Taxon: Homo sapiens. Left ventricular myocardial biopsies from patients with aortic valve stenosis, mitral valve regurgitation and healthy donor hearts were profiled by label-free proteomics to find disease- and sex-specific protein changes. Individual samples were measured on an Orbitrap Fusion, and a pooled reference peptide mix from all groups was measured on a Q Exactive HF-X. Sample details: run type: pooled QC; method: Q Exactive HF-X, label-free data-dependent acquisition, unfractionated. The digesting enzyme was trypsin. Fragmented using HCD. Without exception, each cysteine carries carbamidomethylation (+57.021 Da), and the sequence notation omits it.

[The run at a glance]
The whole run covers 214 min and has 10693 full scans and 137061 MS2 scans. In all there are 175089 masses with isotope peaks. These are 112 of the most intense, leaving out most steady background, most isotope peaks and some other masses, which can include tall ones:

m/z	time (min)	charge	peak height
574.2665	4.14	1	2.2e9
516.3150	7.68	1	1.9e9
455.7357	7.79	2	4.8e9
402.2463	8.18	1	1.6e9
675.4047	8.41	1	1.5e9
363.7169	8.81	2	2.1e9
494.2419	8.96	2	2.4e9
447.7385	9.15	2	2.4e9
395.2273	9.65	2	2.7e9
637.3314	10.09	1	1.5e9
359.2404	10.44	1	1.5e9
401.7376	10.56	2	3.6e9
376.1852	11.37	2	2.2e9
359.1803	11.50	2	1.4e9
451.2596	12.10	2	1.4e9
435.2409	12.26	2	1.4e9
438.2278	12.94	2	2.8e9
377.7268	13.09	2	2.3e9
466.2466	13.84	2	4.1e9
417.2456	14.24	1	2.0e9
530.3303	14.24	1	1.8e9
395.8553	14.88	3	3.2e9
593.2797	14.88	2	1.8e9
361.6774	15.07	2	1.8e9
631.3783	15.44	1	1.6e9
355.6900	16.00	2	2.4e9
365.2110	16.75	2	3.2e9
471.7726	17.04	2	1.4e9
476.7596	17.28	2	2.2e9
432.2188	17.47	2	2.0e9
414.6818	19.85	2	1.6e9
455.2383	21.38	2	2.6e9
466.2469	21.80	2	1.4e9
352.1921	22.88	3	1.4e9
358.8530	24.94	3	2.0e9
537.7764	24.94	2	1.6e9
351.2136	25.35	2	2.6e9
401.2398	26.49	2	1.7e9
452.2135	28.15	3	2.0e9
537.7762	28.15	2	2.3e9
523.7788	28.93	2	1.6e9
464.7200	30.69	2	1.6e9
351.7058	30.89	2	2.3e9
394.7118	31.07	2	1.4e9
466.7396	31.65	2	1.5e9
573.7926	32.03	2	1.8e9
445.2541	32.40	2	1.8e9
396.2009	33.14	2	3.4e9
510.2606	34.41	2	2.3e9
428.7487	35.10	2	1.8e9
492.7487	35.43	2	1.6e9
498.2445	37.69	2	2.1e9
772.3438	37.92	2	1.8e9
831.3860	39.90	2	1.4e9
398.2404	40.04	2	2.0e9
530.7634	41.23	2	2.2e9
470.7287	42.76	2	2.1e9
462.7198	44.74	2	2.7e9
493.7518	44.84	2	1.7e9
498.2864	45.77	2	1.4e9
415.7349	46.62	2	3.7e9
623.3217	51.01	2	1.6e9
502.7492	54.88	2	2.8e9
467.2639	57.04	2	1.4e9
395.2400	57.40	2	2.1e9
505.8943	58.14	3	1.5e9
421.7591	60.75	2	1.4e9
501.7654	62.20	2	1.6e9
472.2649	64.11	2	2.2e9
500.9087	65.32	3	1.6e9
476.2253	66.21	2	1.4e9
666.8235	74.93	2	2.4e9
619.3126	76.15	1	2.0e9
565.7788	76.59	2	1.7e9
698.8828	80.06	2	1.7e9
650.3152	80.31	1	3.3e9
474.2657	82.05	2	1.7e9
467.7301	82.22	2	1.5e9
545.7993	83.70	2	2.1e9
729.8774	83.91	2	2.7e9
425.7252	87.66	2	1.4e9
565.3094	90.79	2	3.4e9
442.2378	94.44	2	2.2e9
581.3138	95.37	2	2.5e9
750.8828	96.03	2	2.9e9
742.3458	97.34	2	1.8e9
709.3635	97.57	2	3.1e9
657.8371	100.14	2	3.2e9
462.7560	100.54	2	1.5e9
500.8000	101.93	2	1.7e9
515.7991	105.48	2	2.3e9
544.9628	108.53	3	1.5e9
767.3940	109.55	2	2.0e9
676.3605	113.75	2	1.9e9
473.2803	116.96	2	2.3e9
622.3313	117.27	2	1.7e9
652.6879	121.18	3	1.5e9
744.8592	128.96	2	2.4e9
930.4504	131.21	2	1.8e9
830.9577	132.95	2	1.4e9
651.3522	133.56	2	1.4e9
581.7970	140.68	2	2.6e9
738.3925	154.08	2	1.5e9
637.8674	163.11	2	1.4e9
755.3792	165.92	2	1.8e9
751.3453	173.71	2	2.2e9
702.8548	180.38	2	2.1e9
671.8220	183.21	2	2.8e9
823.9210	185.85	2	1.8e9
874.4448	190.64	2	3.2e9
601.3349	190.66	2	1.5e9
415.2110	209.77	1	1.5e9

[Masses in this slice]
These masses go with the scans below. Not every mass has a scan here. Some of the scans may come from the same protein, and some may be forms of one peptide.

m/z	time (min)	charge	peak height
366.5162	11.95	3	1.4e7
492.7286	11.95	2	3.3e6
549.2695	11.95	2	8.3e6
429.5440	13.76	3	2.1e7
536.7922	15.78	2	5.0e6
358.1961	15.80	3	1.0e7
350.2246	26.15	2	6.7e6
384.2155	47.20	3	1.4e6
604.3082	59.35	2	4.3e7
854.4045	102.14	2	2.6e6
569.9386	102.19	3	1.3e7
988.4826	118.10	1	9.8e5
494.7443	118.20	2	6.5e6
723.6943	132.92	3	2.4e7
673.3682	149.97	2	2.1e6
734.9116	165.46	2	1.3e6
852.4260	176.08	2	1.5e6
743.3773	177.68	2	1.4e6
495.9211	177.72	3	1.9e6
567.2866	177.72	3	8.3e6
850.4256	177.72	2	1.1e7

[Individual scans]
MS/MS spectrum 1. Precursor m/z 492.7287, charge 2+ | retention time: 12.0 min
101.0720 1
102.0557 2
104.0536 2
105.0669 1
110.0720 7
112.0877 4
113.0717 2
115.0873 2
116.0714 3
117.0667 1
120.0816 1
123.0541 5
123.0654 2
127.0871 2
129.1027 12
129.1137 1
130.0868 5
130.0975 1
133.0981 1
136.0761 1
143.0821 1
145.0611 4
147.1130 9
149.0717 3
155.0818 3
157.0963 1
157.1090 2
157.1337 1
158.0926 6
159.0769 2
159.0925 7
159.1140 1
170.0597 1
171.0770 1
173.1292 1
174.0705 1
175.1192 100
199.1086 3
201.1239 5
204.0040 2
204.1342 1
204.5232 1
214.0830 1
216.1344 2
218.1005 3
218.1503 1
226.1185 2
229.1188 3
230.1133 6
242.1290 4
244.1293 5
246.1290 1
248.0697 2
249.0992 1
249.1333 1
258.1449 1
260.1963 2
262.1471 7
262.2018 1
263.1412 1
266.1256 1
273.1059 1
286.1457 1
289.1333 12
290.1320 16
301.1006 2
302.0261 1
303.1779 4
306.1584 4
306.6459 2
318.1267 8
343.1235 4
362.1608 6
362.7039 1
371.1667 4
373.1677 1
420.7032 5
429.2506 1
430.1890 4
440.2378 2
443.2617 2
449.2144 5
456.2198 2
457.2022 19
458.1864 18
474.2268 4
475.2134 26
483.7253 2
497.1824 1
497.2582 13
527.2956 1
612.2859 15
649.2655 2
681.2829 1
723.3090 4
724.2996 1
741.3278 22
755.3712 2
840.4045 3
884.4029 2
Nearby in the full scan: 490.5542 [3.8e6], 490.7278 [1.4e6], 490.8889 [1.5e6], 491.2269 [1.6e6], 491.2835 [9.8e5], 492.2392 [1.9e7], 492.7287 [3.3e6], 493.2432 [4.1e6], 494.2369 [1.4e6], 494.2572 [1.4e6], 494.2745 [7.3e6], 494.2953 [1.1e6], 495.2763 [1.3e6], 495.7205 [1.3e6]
Likeliest peptide: SGVEDGHQR, almost certain
From: Collagen alpha-1(XV) chain (COL15A1, P39059)
Ions assigned: 175.1192 is y1 | 741.3278 is y6 | 612.2859 is y5 | 497.2582 is y4 | 129.1027 is int(GV-CO) | 110.0720 is Imm-H | 158.0926 is y1-NH3 | 362.1608 is y6-H2O++ | 244.1293 is b3 | 201.1239 is int(VE-CO) | 449.2144 is y8++ | 420.7032 is y7++ | 145.0611 is b2 | 303.1779 is y2 | 371.1667 is y6++ | 112.0877 is Imm-R-NH3 | 723.3090 is y6-H2O | 840.4045 is y7 | 229.1188 is int(VE) | 483.7253 is prec-H2O++ | 102.0557 is Imm-E | 157.1090 is y1-H2O | 440.2378 is y3 | 226.1185 is b3-H2O | 306.6459 is y5++ | 216.1344 is a3 | 101.0720 is Imm-Q | 117.0667 is a2 | 724.2996 is y6-NH3 | 373.1677 is b4 | 129.1137 is Imm-R | 249.1333 is y4++ | 157.0963 is int(GV) | 266.1256 is int(HQ)

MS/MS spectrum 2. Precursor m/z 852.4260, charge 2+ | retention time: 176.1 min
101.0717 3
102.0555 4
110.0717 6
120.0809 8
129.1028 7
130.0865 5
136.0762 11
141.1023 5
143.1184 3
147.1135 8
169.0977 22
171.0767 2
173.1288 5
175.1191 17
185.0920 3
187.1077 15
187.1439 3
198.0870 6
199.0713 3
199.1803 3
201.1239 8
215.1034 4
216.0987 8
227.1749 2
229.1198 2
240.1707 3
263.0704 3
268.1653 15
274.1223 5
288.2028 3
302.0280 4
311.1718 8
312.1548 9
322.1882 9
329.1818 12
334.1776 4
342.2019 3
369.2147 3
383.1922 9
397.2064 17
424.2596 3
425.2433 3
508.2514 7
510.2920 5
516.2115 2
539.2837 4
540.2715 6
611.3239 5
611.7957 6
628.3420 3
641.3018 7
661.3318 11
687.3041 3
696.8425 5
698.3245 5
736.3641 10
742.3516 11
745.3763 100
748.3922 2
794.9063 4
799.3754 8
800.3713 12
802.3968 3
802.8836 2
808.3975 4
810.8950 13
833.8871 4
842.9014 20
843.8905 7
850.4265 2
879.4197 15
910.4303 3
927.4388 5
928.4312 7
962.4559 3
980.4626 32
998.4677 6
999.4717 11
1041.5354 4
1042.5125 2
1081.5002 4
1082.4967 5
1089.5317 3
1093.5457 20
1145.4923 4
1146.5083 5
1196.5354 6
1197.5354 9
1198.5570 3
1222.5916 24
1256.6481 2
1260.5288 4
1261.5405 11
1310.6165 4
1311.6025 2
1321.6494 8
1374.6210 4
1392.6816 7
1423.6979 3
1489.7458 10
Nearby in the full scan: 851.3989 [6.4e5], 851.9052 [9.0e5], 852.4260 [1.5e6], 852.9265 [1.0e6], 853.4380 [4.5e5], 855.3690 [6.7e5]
Likeliest peptide: DVPAVEITHTFW(kyn)ER, highly likely
From: Amine oxidase [flavin-containing] A (MAOA, P21397)
Ions assigned: 745.3763 is y12++ | 980.4626 is y7 | 1222.5916 is y9 | 169.0977 is int(PA) | 1093.5457 is y8 | 175.1191 is y1 | 397.2064 is int(PAVE) | 879.4197 is y6 | 187.1077 is a2 | 268.1653 is int(VPA) | 661.3318 is y10++ | 742.3516 is y5 | 736.3641 is y12-H2O++ | 1489.7458 is y12 | 312.1548 is b3 | 383.1922 is b4 | 1321.6494 is y10 | 201.1239 is int(VE-CO) | 120.0809 is Imm-F | 1392.6816 is y11 | 641.3018 is y4 | 611.7957 is y9++ | 110.0717 is Imm-H | 696.8425 is y11++ | 141.1023 is int(PA-CO) | 510.2920 is int(PAVEI) | 794.9063 is y13++ | 215.1034 is b2 | 102.0555 is Imm-E | 962.4559 is y7-H2O | 342.2019 is int(VEI) | 229.1198 is int(VE)

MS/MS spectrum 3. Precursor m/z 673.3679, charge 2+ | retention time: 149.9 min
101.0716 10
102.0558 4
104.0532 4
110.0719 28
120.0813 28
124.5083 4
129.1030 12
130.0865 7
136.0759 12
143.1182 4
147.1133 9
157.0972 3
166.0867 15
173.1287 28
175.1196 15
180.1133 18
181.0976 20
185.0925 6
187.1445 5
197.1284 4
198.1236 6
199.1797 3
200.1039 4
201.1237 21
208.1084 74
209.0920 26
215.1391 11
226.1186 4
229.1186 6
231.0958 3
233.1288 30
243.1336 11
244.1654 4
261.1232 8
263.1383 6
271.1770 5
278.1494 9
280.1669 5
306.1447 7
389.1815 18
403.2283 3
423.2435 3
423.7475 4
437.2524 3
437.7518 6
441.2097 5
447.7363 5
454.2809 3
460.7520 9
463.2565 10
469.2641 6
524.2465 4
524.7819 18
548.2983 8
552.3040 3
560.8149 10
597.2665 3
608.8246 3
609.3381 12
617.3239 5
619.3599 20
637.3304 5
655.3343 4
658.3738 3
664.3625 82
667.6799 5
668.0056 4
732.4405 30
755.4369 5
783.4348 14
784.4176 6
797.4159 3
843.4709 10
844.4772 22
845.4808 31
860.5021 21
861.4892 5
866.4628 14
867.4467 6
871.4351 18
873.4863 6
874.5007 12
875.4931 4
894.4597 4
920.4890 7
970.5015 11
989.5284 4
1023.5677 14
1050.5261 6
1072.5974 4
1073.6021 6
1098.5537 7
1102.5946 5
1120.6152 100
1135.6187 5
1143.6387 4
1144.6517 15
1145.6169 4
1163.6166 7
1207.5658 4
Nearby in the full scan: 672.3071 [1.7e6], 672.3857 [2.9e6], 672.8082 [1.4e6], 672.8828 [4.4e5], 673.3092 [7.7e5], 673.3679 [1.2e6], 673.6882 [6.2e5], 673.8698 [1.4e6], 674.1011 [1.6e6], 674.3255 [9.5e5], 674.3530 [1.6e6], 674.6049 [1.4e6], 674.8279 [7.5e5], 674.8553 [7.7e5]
Likeliest peptide: QPPYQLRPSLF, almost certain
From: Synaptopodin (SYNPO, Q8N3V7)
Ions assigned: 1120.6152 is y9 | 664.3625 is prec-H2O++ | 208.1084 is b2-H2O | 233.1288 is int(PY-CO) | 732.4405 is y6 | 120.0813 is Imm-F | 173.1287 is int(SL-CO) | 209.0920 is b2-NH3 | 860.5021 is y7 | 201.1237 is int(SL) | 619.3599 is y5 | 389.1815 is int(PYQ) | 166.0867 is y1 | 866.4628 is b7-NH3 | 1023.5677 is y8 | 609.3381 is y10++ | 136.0759 is Imm-Y | 463.2565 is y4 | 560.8149 is y9++ | 101.0716 is a1 | 843.4709 is y7-NH3 | 261.1232 is int(PY) | 1163.6166 is b10-NH3 | 306.1447 is b3-NH3 | 185.0925 is int(PS) | 1050.5261 is b9-NH3 | 198.1236 is a2 | 1102.5946 is y9-H2O | 226.1186 is b2 | 658.3738 is int(PYQLR) | 597.2665 is b5-NH3 | 552.3040 is y9-NH3++ | 454.2809 is int(LRPS) | 157.0972 is int(PS-CO)

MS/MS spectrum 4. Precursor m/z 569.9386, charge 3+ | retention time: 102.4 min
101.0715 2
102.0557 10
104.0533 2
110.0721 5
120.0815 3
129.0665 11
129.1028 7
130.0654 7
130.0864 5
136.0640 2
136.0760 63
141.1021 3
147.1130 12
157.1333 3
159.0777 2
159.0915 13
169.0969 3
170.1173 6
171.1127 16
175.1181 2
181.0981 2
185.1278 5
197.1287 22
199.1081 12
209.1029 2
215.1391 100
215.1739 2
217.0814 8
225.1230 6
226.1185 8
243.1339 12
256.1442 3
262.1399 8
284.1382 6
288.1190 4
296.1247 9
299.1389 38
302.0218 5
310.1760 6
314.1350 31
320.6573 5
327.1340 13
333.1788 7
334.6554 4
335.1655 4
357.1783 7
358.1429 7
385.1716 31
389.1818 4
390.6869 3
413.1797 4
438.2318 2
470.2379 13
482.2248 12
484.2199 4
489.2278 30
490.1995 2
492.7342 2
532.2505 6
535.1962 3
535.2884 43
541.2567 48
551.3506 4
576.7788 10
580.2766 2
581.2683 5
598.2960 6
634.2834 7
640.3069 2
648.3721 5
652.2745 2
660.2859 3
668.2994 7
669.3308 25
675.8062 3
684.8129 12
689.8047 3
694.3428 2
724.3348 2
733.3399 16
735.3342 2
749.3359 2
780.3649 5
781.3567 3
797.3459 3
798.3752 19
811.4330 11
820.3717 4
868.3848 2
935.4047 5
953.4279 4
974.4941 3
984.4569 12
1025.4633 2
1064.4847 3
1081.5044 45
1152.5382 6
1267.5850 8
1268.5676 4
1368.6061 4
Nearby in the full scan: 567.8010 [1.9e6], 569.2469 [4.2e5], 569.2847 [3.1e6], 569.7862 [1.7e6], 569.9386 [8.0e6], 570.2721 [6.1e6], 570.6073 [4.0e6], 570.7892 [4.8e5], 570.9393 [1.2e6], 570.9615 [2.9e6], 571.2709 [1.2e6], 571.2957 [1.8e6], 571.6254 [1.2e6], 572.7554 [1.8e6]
Likeliest peptide: EIPTDAPWEAQHADK, almost certain
From: Amine oxidase [flavin-containing] A (MAOA, P21397)
Ions assigned: 215.1391 is a2 | 541.2567 is y9++ | 1081.5044 is y9 | 385.1716 is int(PTDA) | 314.1350 is int(PTD) | 489.2278 is y13+++ | 669.3308 is y6 | 798.3752 is y7 | 171.1127 is int(PT-CO) | 733.3399 is y13++ | 470.2379 is y4 | 159.0915 is Imm-W | 199.1081 is int(PT) | 243.1339 is b2 | 984.4569 is y8 | 482.2248 is int(PTDAP) | 684.8129 is y12++ | 147.1130 is y1 | 102.0557 is a1 | 576.7788 is y10++ | 296.1247 is int(PTD-H2O) | 1267.5850 is y11 | 262.1399 is y2 | 217.0814 is int(TD) | 129.1028 is y1-H2O | 333.1788 is y3 | 634.2834 is y11++ | 225.1230 is b2-H2O | 598.2960 is y5 | 1152.5382 is y10 | 532.2505 is y9-H2O++ | 284.1382 is int(PW) | 130.0864 is y1-NH3 | 780.3649 is y7-H2O | 110.0721 is Imm-H | 581.2683 is y5-NH3 | 413.1797 is int(PWE) | 288.1190 is int(TDA) | 484.2199 is y8-NH3++ | 1368.6061 is y12 | 335.1655 is y6++ | 390.6869 is y7-H2O++ | 169.0969 is int(AP) | 256.1442 is int(PW-CO) | 1064.4847 is y9-NH3 | 675.8062 is y12-H2O++ | 141.1021 is int(AP-CO) | 781.3567 is b14++ | 492.7342 is y8++ | 101.0715 is Imm-Q | 749.3359 is int(PWEAQH) | 209.1029 is int(HA) | 580.2766 is y5-H2O | 181.0981 is int(PT-H2O) | 724.3348 is y13-H2O++
Likely interfering peptide: YYYIPQYK, charge 2, m/z 569.29; its peaks: 310.1760 is y2 | 327.1340 is b2 | 438.2318 is y3 | 490.1995 is b3 | 535.2884 is y4 | 648.3721 is y5 | 811.4330 is y6 | 974.4941 is y7

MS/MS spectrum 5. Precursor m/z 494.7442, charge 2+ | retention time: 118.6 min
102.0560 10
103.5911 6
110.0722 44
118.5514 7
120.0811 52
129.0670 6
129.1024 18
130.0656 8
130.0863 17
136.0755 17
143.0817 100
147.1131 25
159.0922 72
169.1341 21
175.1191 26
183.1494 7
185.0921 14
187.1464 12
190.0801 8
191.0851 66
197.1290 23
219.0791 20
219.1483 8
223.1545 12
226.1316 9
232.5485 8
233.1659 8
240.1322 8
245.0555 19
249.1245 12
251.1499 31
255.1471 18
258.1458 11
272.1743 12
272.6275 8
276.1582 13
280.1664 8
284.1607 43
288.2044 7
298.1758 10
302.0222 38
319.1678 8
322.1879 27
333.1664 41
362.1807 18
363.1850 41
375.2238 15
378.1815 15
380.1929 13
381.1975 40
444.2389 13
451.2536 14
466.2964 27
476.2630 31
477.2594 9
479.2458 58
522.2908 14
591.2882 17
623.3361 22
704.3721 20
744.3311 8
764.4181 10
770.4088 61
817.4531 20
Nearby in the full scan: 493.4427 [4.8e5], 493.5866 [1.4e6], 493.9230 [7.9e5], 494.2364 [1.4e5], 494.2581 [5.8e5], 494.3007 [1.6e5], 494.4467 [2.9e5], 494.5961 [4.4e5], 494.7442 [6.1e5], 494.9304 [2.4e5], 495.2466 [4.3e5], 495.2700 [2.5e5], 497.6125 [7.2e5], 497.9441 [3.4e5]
Likeliest peptide: SMFTFVEK, almost certain
From: Synaptopodin (SYNPO, Q8N3V7)
Ions assigned: 191.0851 is a2 | 770.4088 is y6 | 120.0811 is Imm-F | 147.1131 is y1 | 623.3361 is y5 | 219.0791 is b2 | 129.1024 is y1-H2O | 130.0863 is y1-NH3 | 375.2238 is y3 | 522.2908 is y4 | 276.1582 is y2 | 258.1458 is y2-H2O | 102.0560 is Imm-E

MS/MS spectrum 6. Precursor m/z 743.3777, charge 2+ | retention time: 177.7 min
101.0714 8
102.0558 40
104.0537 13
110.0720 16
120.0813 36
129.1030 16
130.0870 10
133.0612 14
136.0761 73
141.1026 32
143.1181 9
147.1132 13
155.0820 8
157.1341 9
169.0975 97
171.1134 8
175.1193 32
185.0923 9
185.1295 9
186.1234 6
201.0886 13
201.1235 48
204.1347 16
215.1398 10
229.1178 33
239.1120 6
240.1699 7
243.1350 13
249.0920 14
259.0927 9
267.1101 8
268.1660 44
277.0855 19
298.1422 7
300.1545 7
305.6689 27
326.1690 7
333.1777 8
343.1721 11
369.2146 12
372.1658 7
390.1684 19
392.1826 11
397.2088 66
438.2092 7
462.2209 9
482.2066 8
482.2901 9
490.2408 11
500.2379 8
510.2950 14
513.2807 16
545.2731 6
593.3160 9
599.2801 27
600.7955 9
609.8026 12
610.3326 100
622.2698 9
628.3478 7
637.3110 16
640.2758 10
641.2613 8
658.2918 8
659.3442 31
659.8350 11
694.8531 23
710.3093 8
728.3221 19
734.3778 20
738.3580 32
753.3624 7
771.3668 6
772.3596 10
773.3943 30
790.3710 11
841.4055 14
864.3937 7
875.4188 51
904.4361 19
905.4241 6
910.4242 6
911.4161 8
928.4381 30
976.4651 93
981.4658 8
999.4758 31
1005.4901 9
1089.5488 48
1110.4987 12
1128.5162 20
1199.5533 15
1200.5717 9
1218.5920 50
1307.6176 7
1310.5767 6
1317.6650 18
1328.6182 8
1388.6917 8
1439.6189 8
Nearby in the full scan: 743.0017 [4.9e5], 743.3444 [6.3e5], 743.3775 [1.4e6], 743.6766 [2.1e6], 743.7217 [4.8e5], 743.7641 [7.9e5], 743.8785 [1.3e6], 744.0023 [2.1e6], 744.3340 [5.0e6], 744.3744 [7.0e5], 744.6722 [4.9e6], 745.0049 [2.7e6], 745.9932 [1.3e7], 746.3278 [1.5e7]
Likeliest peptide: PAVEITHTFWER, almost certain
From: Amine oxidase [flavin-containing] A (MAOA, P21397)
Ions assigned: 169.0975 is b2 | 976.4651 is y7 | 397.2088 is b4 | 875.4188 is y6 | 1218.5920 is y9 | 201.1235 is int(VE-CO) | 1089.5488 is y8 | 268.1660 is b3 | 102.0558 is Imm-E | 120.0813 is Imm-F | 229.1178 is int(VE) | 141.1026 is a2 | 175.1193 is y1 | 738.3580 is y5 | 694.8531 is y11++ | 734.3778 is prec-H2O++ | 1317.6650 is y10 | 110.0720 is Imm-H | 637.3110 is y4 | 510.2950 is b5 | 243.1350 is int(EI) | 609.8026 is y9++ | 369.2146 is a4 | 490.2408 is y3 | 215.1398 is int(IT) | 1200.5717 is y9-H2O | 600.7955 is y9-H2O++ | 143.1181 is int(AV-CO) | 1388.6917 is y11 | 171.1134 is int(AV) | 300.1545 is int(AVE) | 240.1699 is a3 | 438.2092 is y6++ | 545.2731 is y8++ | 239.1120 is int(TH)

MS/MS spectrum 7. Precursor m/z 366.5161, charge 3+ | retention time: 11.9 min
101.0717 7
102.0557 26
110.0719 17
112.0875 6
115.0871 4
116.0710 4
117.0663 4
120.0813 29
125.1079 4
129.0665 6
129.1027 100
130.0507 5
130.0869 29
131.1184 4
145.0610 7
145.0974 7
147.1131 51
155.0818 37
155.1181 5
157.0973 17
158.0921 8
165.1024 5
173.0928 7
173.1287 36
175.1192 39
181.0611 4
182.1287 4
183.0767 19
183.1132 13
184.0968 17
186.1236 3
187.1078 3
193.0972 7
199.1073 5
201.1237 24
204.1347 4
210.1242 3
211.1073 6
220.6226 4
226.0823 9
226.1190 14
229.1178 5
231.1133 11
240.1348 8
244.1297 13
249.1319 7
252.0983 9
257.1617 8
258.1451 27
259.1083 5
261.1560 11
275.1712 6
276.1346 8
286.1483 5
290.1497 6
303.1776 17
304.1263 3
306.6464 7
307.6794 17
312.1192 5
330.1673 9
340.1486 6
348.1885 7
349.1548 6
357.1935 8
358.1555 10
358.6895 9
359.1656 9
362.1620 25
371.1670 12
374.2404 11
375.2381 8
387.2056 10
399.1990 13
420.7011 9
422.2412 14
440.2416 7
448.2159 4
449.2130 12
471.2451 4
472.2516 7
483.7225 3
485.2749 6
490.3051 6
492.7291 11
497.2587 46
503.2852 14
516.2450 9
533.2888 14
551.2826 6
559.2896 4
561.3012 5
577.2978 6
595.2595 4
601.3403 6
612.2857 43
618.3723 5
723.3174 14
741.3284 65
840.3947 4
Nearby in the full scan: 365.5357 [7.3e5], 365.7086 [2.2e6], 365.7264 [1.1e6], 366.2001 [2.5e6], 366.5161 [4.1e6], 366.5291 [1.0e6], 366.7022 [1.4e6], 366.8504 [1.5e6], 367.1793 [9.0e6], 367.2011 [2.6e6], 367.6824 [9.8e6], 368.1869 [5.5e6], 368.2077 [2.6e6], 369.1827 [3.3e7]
Relative to scan 1, the neutral mass is about 113.08 Da heavier. The two peak together, so the shorter may have broken off the longer in the ion source. The peaks in common include that scan's y4++, y5, y5++, y6, y6++, y7, y7++ and y8++. Shifted by that mass: scan 1's b2 to 258.1451 (b3 here).
Likeliest peptide: LSGVEDGHQR, almost certain
From: Collagen alpha-1(XV) chain (COL15A1, P39059)
Ions assigned: 741.3284 is y6 | 497.2587 is y4 | 612.2857 is y5 | 175.1192 is y1 | 173.1287 is a2 | 258.1451 is b3 | 102.0557 is Imm-E | 362.1620 is y6-H2O++ | 201.1237 is b2 | 110.0719 is Imm-H | 303.1776 is y2 | 723.3174 is y6-H2O | 226.1190 is int(SGV-H2O) | 244.1297 is int(SGV) | 183.1132 is b2-H2O | 449.2130 is y8++ | 371.1670 is y6++ | 492.7291 is y9++ | 420.7011 is y7++ | 240.1348 is b3-H2O | 158.0921 is y1-NH3 | 306.6464 is y5++ | 249.1319 is y4++ | 440.2416 is y3 | 101.0717 is Imm-Q | 112.0875 is Imm-R-NH3 | 286.1483 is y2-NH3 | 595.2595 is y5-NH3 | 840.3947 is y7 | 220.6226 is y3++ | 483.7225 is y9-H2O++

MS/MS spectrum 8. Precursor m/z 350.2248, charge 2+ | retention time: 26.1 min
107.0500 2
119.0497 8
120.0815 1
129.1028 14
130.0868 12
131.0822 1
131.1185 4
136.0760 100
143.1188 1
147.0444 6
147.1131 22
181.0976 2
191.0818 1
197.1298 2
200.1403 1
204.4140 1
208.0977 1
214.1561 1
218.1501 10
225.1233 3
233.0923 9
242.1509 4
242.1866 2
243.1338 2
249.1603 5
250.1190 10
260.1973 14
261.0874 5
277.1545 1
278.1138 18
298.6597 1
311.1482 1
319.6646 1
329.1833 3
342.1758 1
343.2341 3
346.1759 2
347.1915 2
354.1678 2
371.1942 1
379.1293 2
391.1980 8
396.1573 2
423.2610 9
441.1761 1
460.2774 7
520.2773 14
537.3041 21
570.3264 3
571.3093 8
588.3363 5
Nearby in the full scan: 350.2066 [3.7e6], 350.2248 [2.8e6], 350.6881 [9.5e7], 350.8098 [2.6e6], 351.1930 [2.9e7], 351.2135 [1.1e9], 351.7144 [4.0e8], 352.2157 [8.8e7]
Likeliest peptide: ASVVPVK, more likely than not
From: Isoform 2 of ATP synthase F(0) complex subunit f, mitochondrial (ATP5MF, P56134-2), if the peptide is right
Ions assigned: 147.1131 is y1 | 129.1028 is y1-H2O | 130.0868 is y1-NH3 | 343.2341 is y3 | 131.0822 is a2

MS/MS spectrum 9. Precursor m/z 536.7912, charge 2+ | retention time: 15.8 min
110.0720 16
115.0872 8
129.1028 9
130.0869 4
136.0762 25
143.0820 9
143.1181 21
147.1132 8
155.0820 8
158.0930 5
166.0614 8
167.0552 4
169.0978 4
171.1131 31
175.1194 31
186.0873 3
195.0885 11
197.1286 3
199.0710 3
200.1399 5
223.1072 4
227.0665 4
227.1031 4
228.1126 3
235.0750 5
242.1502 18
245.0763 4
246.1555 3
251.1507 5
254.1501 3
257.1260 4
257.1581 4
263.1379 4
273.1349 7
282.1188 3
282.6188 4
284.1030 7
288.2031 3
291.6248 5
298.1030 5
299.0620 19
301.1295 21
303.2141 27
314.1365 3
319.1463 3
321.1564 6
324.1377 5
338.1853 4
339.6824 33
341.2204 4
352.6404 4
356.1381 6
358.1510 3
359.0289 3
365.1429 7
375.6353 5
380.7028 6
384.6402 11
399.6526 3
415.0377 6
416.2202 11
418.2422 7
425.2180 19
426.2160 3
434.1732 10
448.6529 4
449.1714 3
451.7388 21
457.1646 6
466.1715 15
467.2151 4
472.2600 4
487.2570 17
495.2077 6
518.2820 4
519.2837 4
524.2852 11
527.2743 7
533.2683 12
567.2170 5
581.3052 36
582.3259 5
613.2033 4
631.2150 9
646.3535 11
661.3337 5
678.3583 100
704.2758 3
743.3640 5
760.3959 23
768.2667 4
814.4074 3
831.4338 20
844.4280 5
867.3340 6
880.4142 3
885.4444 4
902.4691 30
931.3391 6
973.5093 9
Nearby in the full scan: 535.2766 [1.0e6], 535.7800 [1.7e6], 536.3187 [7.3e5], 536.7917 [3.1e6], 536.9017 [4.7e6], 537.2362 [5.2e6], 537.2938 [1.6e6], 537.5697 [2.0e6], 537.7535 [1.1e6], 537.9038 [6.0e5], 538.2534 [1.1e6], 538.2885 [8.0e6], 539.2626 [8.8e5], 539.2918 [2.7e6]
Likeliest peptide: VAAANIDDKR, almost certain
From: Isoform 2 of PDZ and LIM domain protein 3 (PDLIM3, Q53GG5-2) (or a close relative)
Ions assigned: 171.1131 is b2 | 175.1194 is y1 | 902.4691 is y8 | 303.2141 is y2 | 760.3959 is y6 | 143.1181 is a2 | 451.7388 is y8++ | 831.4338 is y7 | 242.1502 is b3 | 487.2570 is y9++ | 533.2683 is y4 | 646.3535 is y5 | 416.2202 is y7++ | 973.5093 is y9 | 418.2422 is y3 | 380.7028 is y6++ | 158.0930 is y1-NH3 | 743.3640 is y6-NH3 | 885.4444 is y8-NH3 | 257.1260 is int(AAN) | 814.4074 is y7-NH3

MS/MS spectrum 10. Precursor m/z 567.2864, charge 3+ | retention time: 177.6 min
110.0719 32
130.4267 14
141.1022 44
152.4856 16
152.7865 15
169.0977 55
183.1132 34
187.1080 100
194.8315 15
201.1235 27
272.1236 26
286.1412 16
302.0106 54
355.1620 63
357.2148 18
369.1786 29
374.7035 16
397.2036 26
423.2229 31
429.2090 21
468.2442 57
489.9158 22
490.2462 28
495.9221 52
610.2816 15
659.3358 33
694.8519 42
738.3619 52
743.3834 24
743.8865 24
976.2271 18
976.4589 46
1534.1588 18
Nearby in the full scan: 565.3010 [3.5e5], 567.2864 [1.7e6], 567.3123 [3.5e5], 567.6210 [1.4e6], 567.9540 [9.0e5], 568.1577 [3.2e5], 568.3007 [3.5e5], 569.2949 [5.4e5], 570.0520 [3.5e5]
Against scan 2, this peptide measures about 4.00 Da lighter. Moved by the same mass, divided by the ion's charge: that scan's y5 to 738.3619, y7 to 976.4589, y10++ to 659.3358, y11++ to 694.8519, y12++ to 743.3834.
Likeliest peptide: DVPAVEITHTFWER, highly likely
From: Amine oxidase [flavin-containing] A (MAOA, P21397)
Ions assigned: 187.1080 is a2 | 738.3619 is y5 | 495.9221 is y12+++ | 976.4589 is y7 | 694.8519 is y11++ | 659.3358 is y10++ | 110.0719 is Imm-H | 490.2462 is y3 | 743.8865 is y12++ iso1 | 743.3834 is y12++ | 429.2090 is y6-H2O++

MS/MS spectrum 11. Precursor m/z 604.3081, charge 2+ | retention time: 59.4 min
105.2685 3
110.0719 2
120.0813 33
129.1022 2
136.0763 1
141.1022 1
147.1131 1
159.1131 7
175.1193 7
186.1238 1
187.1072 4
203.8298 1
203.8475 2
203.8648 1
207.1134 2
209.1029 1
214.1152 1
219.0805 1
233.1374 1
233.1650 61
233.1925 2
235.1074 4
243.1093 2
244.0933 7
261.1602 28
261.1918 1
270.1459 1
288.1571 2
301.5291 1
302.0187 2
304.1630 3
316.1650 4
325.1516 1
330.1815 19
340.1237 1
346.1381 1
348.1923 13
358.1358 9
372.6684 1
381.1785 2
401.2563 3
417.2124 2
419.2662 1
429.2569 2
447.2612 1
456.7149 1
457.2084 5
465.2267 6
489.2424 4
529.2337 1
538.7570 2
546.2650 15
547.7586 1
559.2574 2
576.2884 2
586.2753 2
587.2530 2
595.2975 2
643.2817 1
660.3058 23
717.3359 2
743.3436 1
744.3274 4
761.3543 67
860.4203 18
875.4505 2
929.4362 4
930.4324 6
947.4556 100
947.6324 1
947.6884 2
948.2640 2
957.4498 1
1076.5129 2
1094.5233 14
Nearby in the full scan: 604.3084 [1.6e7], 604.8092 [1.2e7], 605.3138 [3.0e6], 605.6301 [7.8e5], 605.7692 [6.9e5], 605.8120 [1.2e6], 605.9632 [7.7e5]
Likeliest peptide: IFSVTNGGQER, almost certain
From: Amine oxidase [flavin-containing] A (MAOA, P21397)
Ions assigned: 947.4556 is y9 | 761.3543 is y7 | 233.1650 is a2 | 120.0813 is Imm-F | 261.1602 is b2 | 660.3058 is y6 | 330.1815 is b3-H2O | 860.4203 is y8 | 546.2650 is y5 | 1094.5233 is y10 | 348.1923 is b3 | 159.1131 is int(SV-CO) | 175.1193 is y1 | 930.4324 is y9-NH3 | 465.2267 is y9-H2O++ | 235.1074 is int(FS) | 489.2424 is y4 | 187.1072 is int(SV) | 744.3274 is y7-NH3 | 929.4362 is y9-H2O | 304.1630 is y2 | 381.1785 is y7++ | 538.7570 is y10-H2O++ | 595.2975 is prec-H2O++ | 207.1134 is int(FS-CO) | 288.1571 is int(SVT) | 1076.5129 is y10-H2O | 243.1093 is int(GGQ) | 447.2612 is b4 | 372.6684 is y7-NH3++ | 643.2817 is y6-NH3 | 419.2662 is a4 | 743.3436 is y7-H2O | 270.1459 is int(SVT-H2O) | 529.2337 is y5-NH3

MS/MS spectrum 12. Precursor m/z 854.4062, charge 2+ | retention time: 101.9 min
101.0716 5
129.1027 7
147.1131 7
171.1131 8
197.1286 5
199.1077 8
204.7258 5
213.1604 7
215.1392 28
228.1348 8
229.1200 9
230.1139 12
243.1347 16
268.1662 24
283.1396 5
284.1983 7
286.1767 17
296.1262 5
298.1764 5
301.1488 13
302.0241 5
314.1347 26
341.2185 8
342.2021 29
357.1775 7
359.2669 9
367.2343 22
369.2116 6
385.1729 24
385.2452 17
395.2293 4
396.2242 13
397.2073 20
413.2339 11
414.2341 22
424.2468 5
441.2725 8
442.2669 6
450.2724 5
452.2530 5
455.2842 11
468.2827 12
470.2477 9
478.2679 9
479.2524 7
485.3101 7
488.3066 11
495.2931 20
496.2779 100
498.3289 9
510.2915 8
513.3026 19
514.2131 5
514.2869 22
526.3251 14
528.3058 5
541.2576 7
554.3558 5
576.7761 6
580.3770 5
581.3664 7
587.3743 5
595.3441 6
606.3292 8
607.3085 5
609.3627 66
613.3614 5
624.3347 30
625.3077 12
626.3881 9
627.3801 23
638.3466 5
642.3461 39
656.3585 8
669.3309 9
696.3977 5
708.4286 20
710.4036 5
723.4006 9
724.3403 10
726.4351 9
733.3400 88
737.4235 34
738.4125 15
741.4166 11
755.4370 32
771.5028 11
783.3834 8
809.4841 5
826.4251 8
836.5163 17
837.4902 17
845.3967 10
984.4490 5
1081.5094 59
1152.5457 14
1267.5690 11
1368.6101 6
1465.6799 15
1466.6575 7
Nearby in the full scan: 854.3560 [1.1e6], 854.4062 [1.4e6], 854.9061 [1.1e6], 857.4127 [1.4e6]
The same neutral mass as scan 4, at another charge and at about the same time. Recurring here: scan 4's y8, y9, y9++, y10, y10++, y11, y12 and y13++.
Likeliest peptide: EIPTDAPWEAQHADK, almost certain
From: Amine oxidase [flavin-containing] A (MAOA, P21397)
Ions assigned: 733.3400 is y13++ | 1081.5094 is y9 | 215.1392 is a2 | 314.1347 is int(PTD) | 385.1729 is int(PTDA) | 243.1347 is b2 | 1465.6799 is y13 | 1152.5457 is y10 | 1267.5690 is y11 | 845.3967 is prec-H2O++ | 669.3309 is y6 | 541.2576 is y9++ | 147.1131 is y1 | 129.1027 is y1-H2O | 576.7761 is y10++ | 1368.6101 is y12 | 984.4490 is y8 | 296.1262 is int(PTD-H2O) | 101.0716 is Imm-Q

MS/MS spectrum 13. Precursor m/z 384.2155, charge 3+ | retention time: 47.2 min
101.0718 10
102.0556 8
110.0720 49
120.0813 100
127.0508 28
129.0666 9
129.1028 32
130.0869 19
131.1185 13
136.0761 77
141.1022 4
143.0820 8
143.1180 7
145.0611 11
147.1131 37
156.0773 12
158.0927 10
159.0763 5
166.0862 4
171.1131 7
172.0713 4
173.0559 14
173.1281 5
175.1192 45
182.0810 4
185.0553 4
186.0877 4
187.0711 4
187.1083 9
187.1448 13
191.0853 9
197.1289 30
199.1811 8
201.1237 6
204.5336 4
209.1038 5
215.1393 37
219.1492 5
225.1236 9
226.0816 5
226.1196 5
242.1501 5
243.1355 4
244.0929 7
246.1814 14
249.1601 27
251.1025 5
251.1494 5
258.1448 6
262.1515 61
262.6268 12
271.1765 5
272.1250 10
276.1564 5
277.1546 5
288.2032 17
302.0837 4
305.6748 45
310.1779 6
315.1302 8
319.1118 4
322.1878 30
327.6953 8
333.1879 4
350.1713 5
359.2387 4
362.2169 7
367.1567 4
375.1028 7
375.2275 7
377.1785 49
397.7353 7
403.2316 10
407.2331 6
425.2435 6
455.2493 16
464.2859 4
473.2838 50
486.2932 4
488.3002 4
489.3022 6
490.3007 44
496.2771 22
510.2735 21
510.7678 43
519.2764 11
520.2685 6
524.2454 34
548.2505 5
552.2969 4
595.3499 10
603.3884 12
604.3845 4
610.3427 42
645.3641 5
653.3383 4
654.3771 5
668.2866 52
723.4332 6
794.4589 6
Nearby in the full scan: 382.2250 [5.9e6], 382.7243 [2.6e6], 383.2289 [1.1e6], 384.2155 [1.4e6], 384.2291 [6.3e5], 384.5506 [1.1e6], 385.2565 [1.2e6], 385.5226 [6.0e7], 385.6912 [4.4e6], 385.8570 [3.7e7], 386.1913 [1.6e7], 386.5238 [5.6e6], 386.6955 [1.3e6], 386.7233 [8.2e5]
Likeliest peptide: IQDALHGQLR, almost certain
From: Isoform 2 of PDZ and LIM domain protein 3 (PDLIM3, Q53GG5-2) (or a close relative)
Ions assigned: 473.2838 is y4 | 110.0720 is Imm-H | 175.1192 is y1 | 305.6748 is y5++ | 510.7678 is y9-NH3++ | 610.3427 is y5 | 322.1878 is int(ALH) | 510.2735 is y9-H2O++ | 288.2032 is y2 | 455.2493 is y8++ | 519.2764 is y9++ | 101.0718 is Imm-Q | 158.0927 is y1-NH3 | 225.1236 is b2-NH3 | 315.1302 is int(QDA) | 397.7353 is y7++ | 362.2169 is y6++ | 723.4332 is y6 | 794.4589 is y7 | 271.1765 is y2-NH3 | 242.1501 is b2

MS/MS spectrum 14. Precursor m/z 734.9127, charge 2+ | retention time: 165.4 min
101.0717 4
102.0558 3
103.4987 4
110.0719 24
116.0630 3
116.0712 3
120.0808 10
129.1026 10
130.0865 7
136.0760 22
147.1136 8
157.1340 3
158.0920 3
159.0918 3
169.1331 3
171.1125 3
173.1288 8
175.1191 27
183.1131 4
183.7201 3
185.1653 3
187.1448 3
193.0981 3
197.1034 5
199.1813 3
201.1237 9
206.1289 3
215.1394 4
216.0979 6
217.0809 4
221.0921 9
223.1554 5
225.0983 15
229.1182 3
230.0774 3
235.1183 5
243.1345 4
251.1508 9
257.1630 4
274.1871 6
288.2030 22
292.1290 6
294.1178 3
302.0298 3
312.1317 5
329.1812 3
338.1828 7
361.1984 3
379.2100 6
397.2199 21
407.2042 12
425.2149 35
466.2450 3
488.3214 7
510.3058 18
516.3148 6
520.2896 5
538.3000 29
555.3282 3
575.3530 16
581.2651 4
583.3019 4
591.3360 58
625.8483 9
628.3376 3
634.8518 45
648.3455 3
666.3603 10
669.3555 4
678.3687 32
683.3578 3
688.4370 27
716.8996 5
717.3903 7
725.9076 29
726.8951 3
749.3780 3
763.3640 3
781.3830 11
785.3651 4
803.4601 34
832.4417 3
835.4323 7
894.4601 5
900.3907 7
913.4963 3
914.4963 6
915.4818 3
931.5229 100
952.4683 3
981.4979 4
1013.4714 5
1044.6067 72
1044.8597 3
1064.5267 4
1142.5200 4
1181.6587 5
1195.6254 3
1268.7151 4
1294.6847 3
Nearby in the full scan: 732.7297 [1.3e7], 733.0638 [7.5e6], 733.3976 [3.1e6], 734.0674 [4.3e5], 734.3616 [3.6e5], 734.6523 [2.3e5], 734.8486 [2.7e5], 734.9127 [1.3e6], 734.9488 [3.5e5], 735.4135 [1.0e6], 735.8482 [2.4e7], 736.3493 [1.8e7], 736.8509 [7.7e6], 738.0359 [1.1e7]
Likeliest peptide: LSSHLQDLSTIVR, almost certain
From: Collagen alpha-1(XV) chain (COL15A1, P39059)
Ions assigned: 931.5229 is y8 | 1044.6067 is y9 | 591.3360 is y10++ | 634.8518 is y11++ | 425.2149 is b4 | 803.4601 is y7 | 678.3687 is y12++ | 725.9076 is prec-H2O++ | 538.3000 is b5 | 688.4370 is y6 | 175.1191 is y1 | 110.0719 is Imm-H | 397.2199 is a4 | 510.3058 is a5 | 575.3530 is y5 | 225.0983 is int(SH) | 407.2042 is b4-H2O | 781.3830 is b7 | 666.3603 is b6 | 251.1508 is int(HL) | 201.1237 is b2 | 625.8483 is y11-H2O++ | 173.1288 is a2 | 488.3214 is y4 | 338.1828 is int(SHL) | 914.4963 is y8-NH3 | 379.2100 is int(HLQ) | 274.1871 is y2 | 894.4601 is b8 | 1181.6587 is y10 | 197.1034 is int(SH-CO) | 520.2896 is b5-H2O | 223.1554 is int(HL-CO) | 312.1317 is int(SSH) | 669.3555 is y12-H2O++ | 215.1394 is int(TI) | 101.0717 is Imm-Q | 257.1630 is y2-NH3 | 183.1131 is b2-H2O | 1064.5267 is b10-H2O | 981.4979 is b9 | 187.1448 is int(TI-CO) | 1294.6847 is b12 | 229.1182 is int(DL) | 648.3455 is b6-H2O | 158.0920 is y1-NH3 | 1195.6254 is b11 | 763.3640 is b7-H2O | 294.1178 is int(SSH-H2O) | 466.2450 is int(SHLQ)

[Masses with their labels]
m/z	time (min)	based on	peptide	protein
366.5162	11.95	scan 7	LSGVEDGHQR	COL15A1
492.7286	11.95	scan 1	SGVEDGHQR	COL15A1
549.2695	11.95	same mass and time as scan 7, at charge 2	LSGVEDGHQR	COL15A1
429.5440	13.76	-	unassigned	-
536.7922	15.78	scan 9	VAAANIDDKR	PDLIM3 (or a close relative)
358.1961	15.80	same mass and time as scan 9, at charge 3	VAAANIDDKR	PDLIM3 (or a close relative)
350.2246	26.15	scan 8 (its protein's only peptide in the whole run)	ASVVPVK (uncertain)	ATP5MF, if the peptide is right (rests on one peptide)
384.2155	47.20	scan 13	IQDALHGQLR	PDLIM3 (or a close relative)
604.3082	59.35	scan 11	IFSVTNGGQER	MAOA
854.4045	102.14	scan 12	EIPTDAPWEAQHADK	MAOA
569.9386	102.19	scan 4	EIPTDAPWEAQHADK	MAOA
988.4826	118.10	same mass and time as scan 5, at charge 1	SMFTFVEK	SYNPO
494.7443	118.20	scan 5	SMFTFVEK	SYNPO
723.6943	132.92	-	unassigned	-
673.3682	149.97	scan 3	QPPYQLRPSLF	SYNPO
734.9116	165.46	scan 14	LSSHLQDLSTIVR	COL15A1
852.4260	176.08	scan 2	DVPAVEITHTFW(kyn)ER	MAOA
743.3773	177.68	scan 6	PAVEITHTFWER	MAOA
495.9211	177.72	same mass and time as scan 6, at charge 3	PAVEITHTFWER	MAOA
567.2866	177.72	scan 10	DVPAVEITHTFWER	MAOA
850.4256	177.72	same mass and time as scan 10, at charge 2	DVPAVEITHTFWER	MAOA

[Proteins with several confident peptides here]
- Scans 1, 7 and 14: 3 peptides of Collagen alpha-1(XV) chain (COL15A1, P39059). These scans cover residues 124-133 and 1254-1266 of its 1388 residues.
- Scans 2, 4, 6, 10, 11 and 12: 4 peptides of Amine oxidase [flavin-containing] A (MAOA, P21397). These scans cover residues 137-151, 207-217 and 480-493 of its 527 residues.
- Scans 3 and 5: 2 peptides of Synaptopodin (SYNPO, Q8N3V7). These scans cover residues 623-630 and 806-816 of its 929 residues.
- Scans 9 and 13: 2 peptides of Isoform 2 of PDZ and LIM domain protein 3 (PDLIM3, Q53GG5-2). These scans cover residues 127-136 and 155-164 of its 316 residues. Each could also come from a close relative.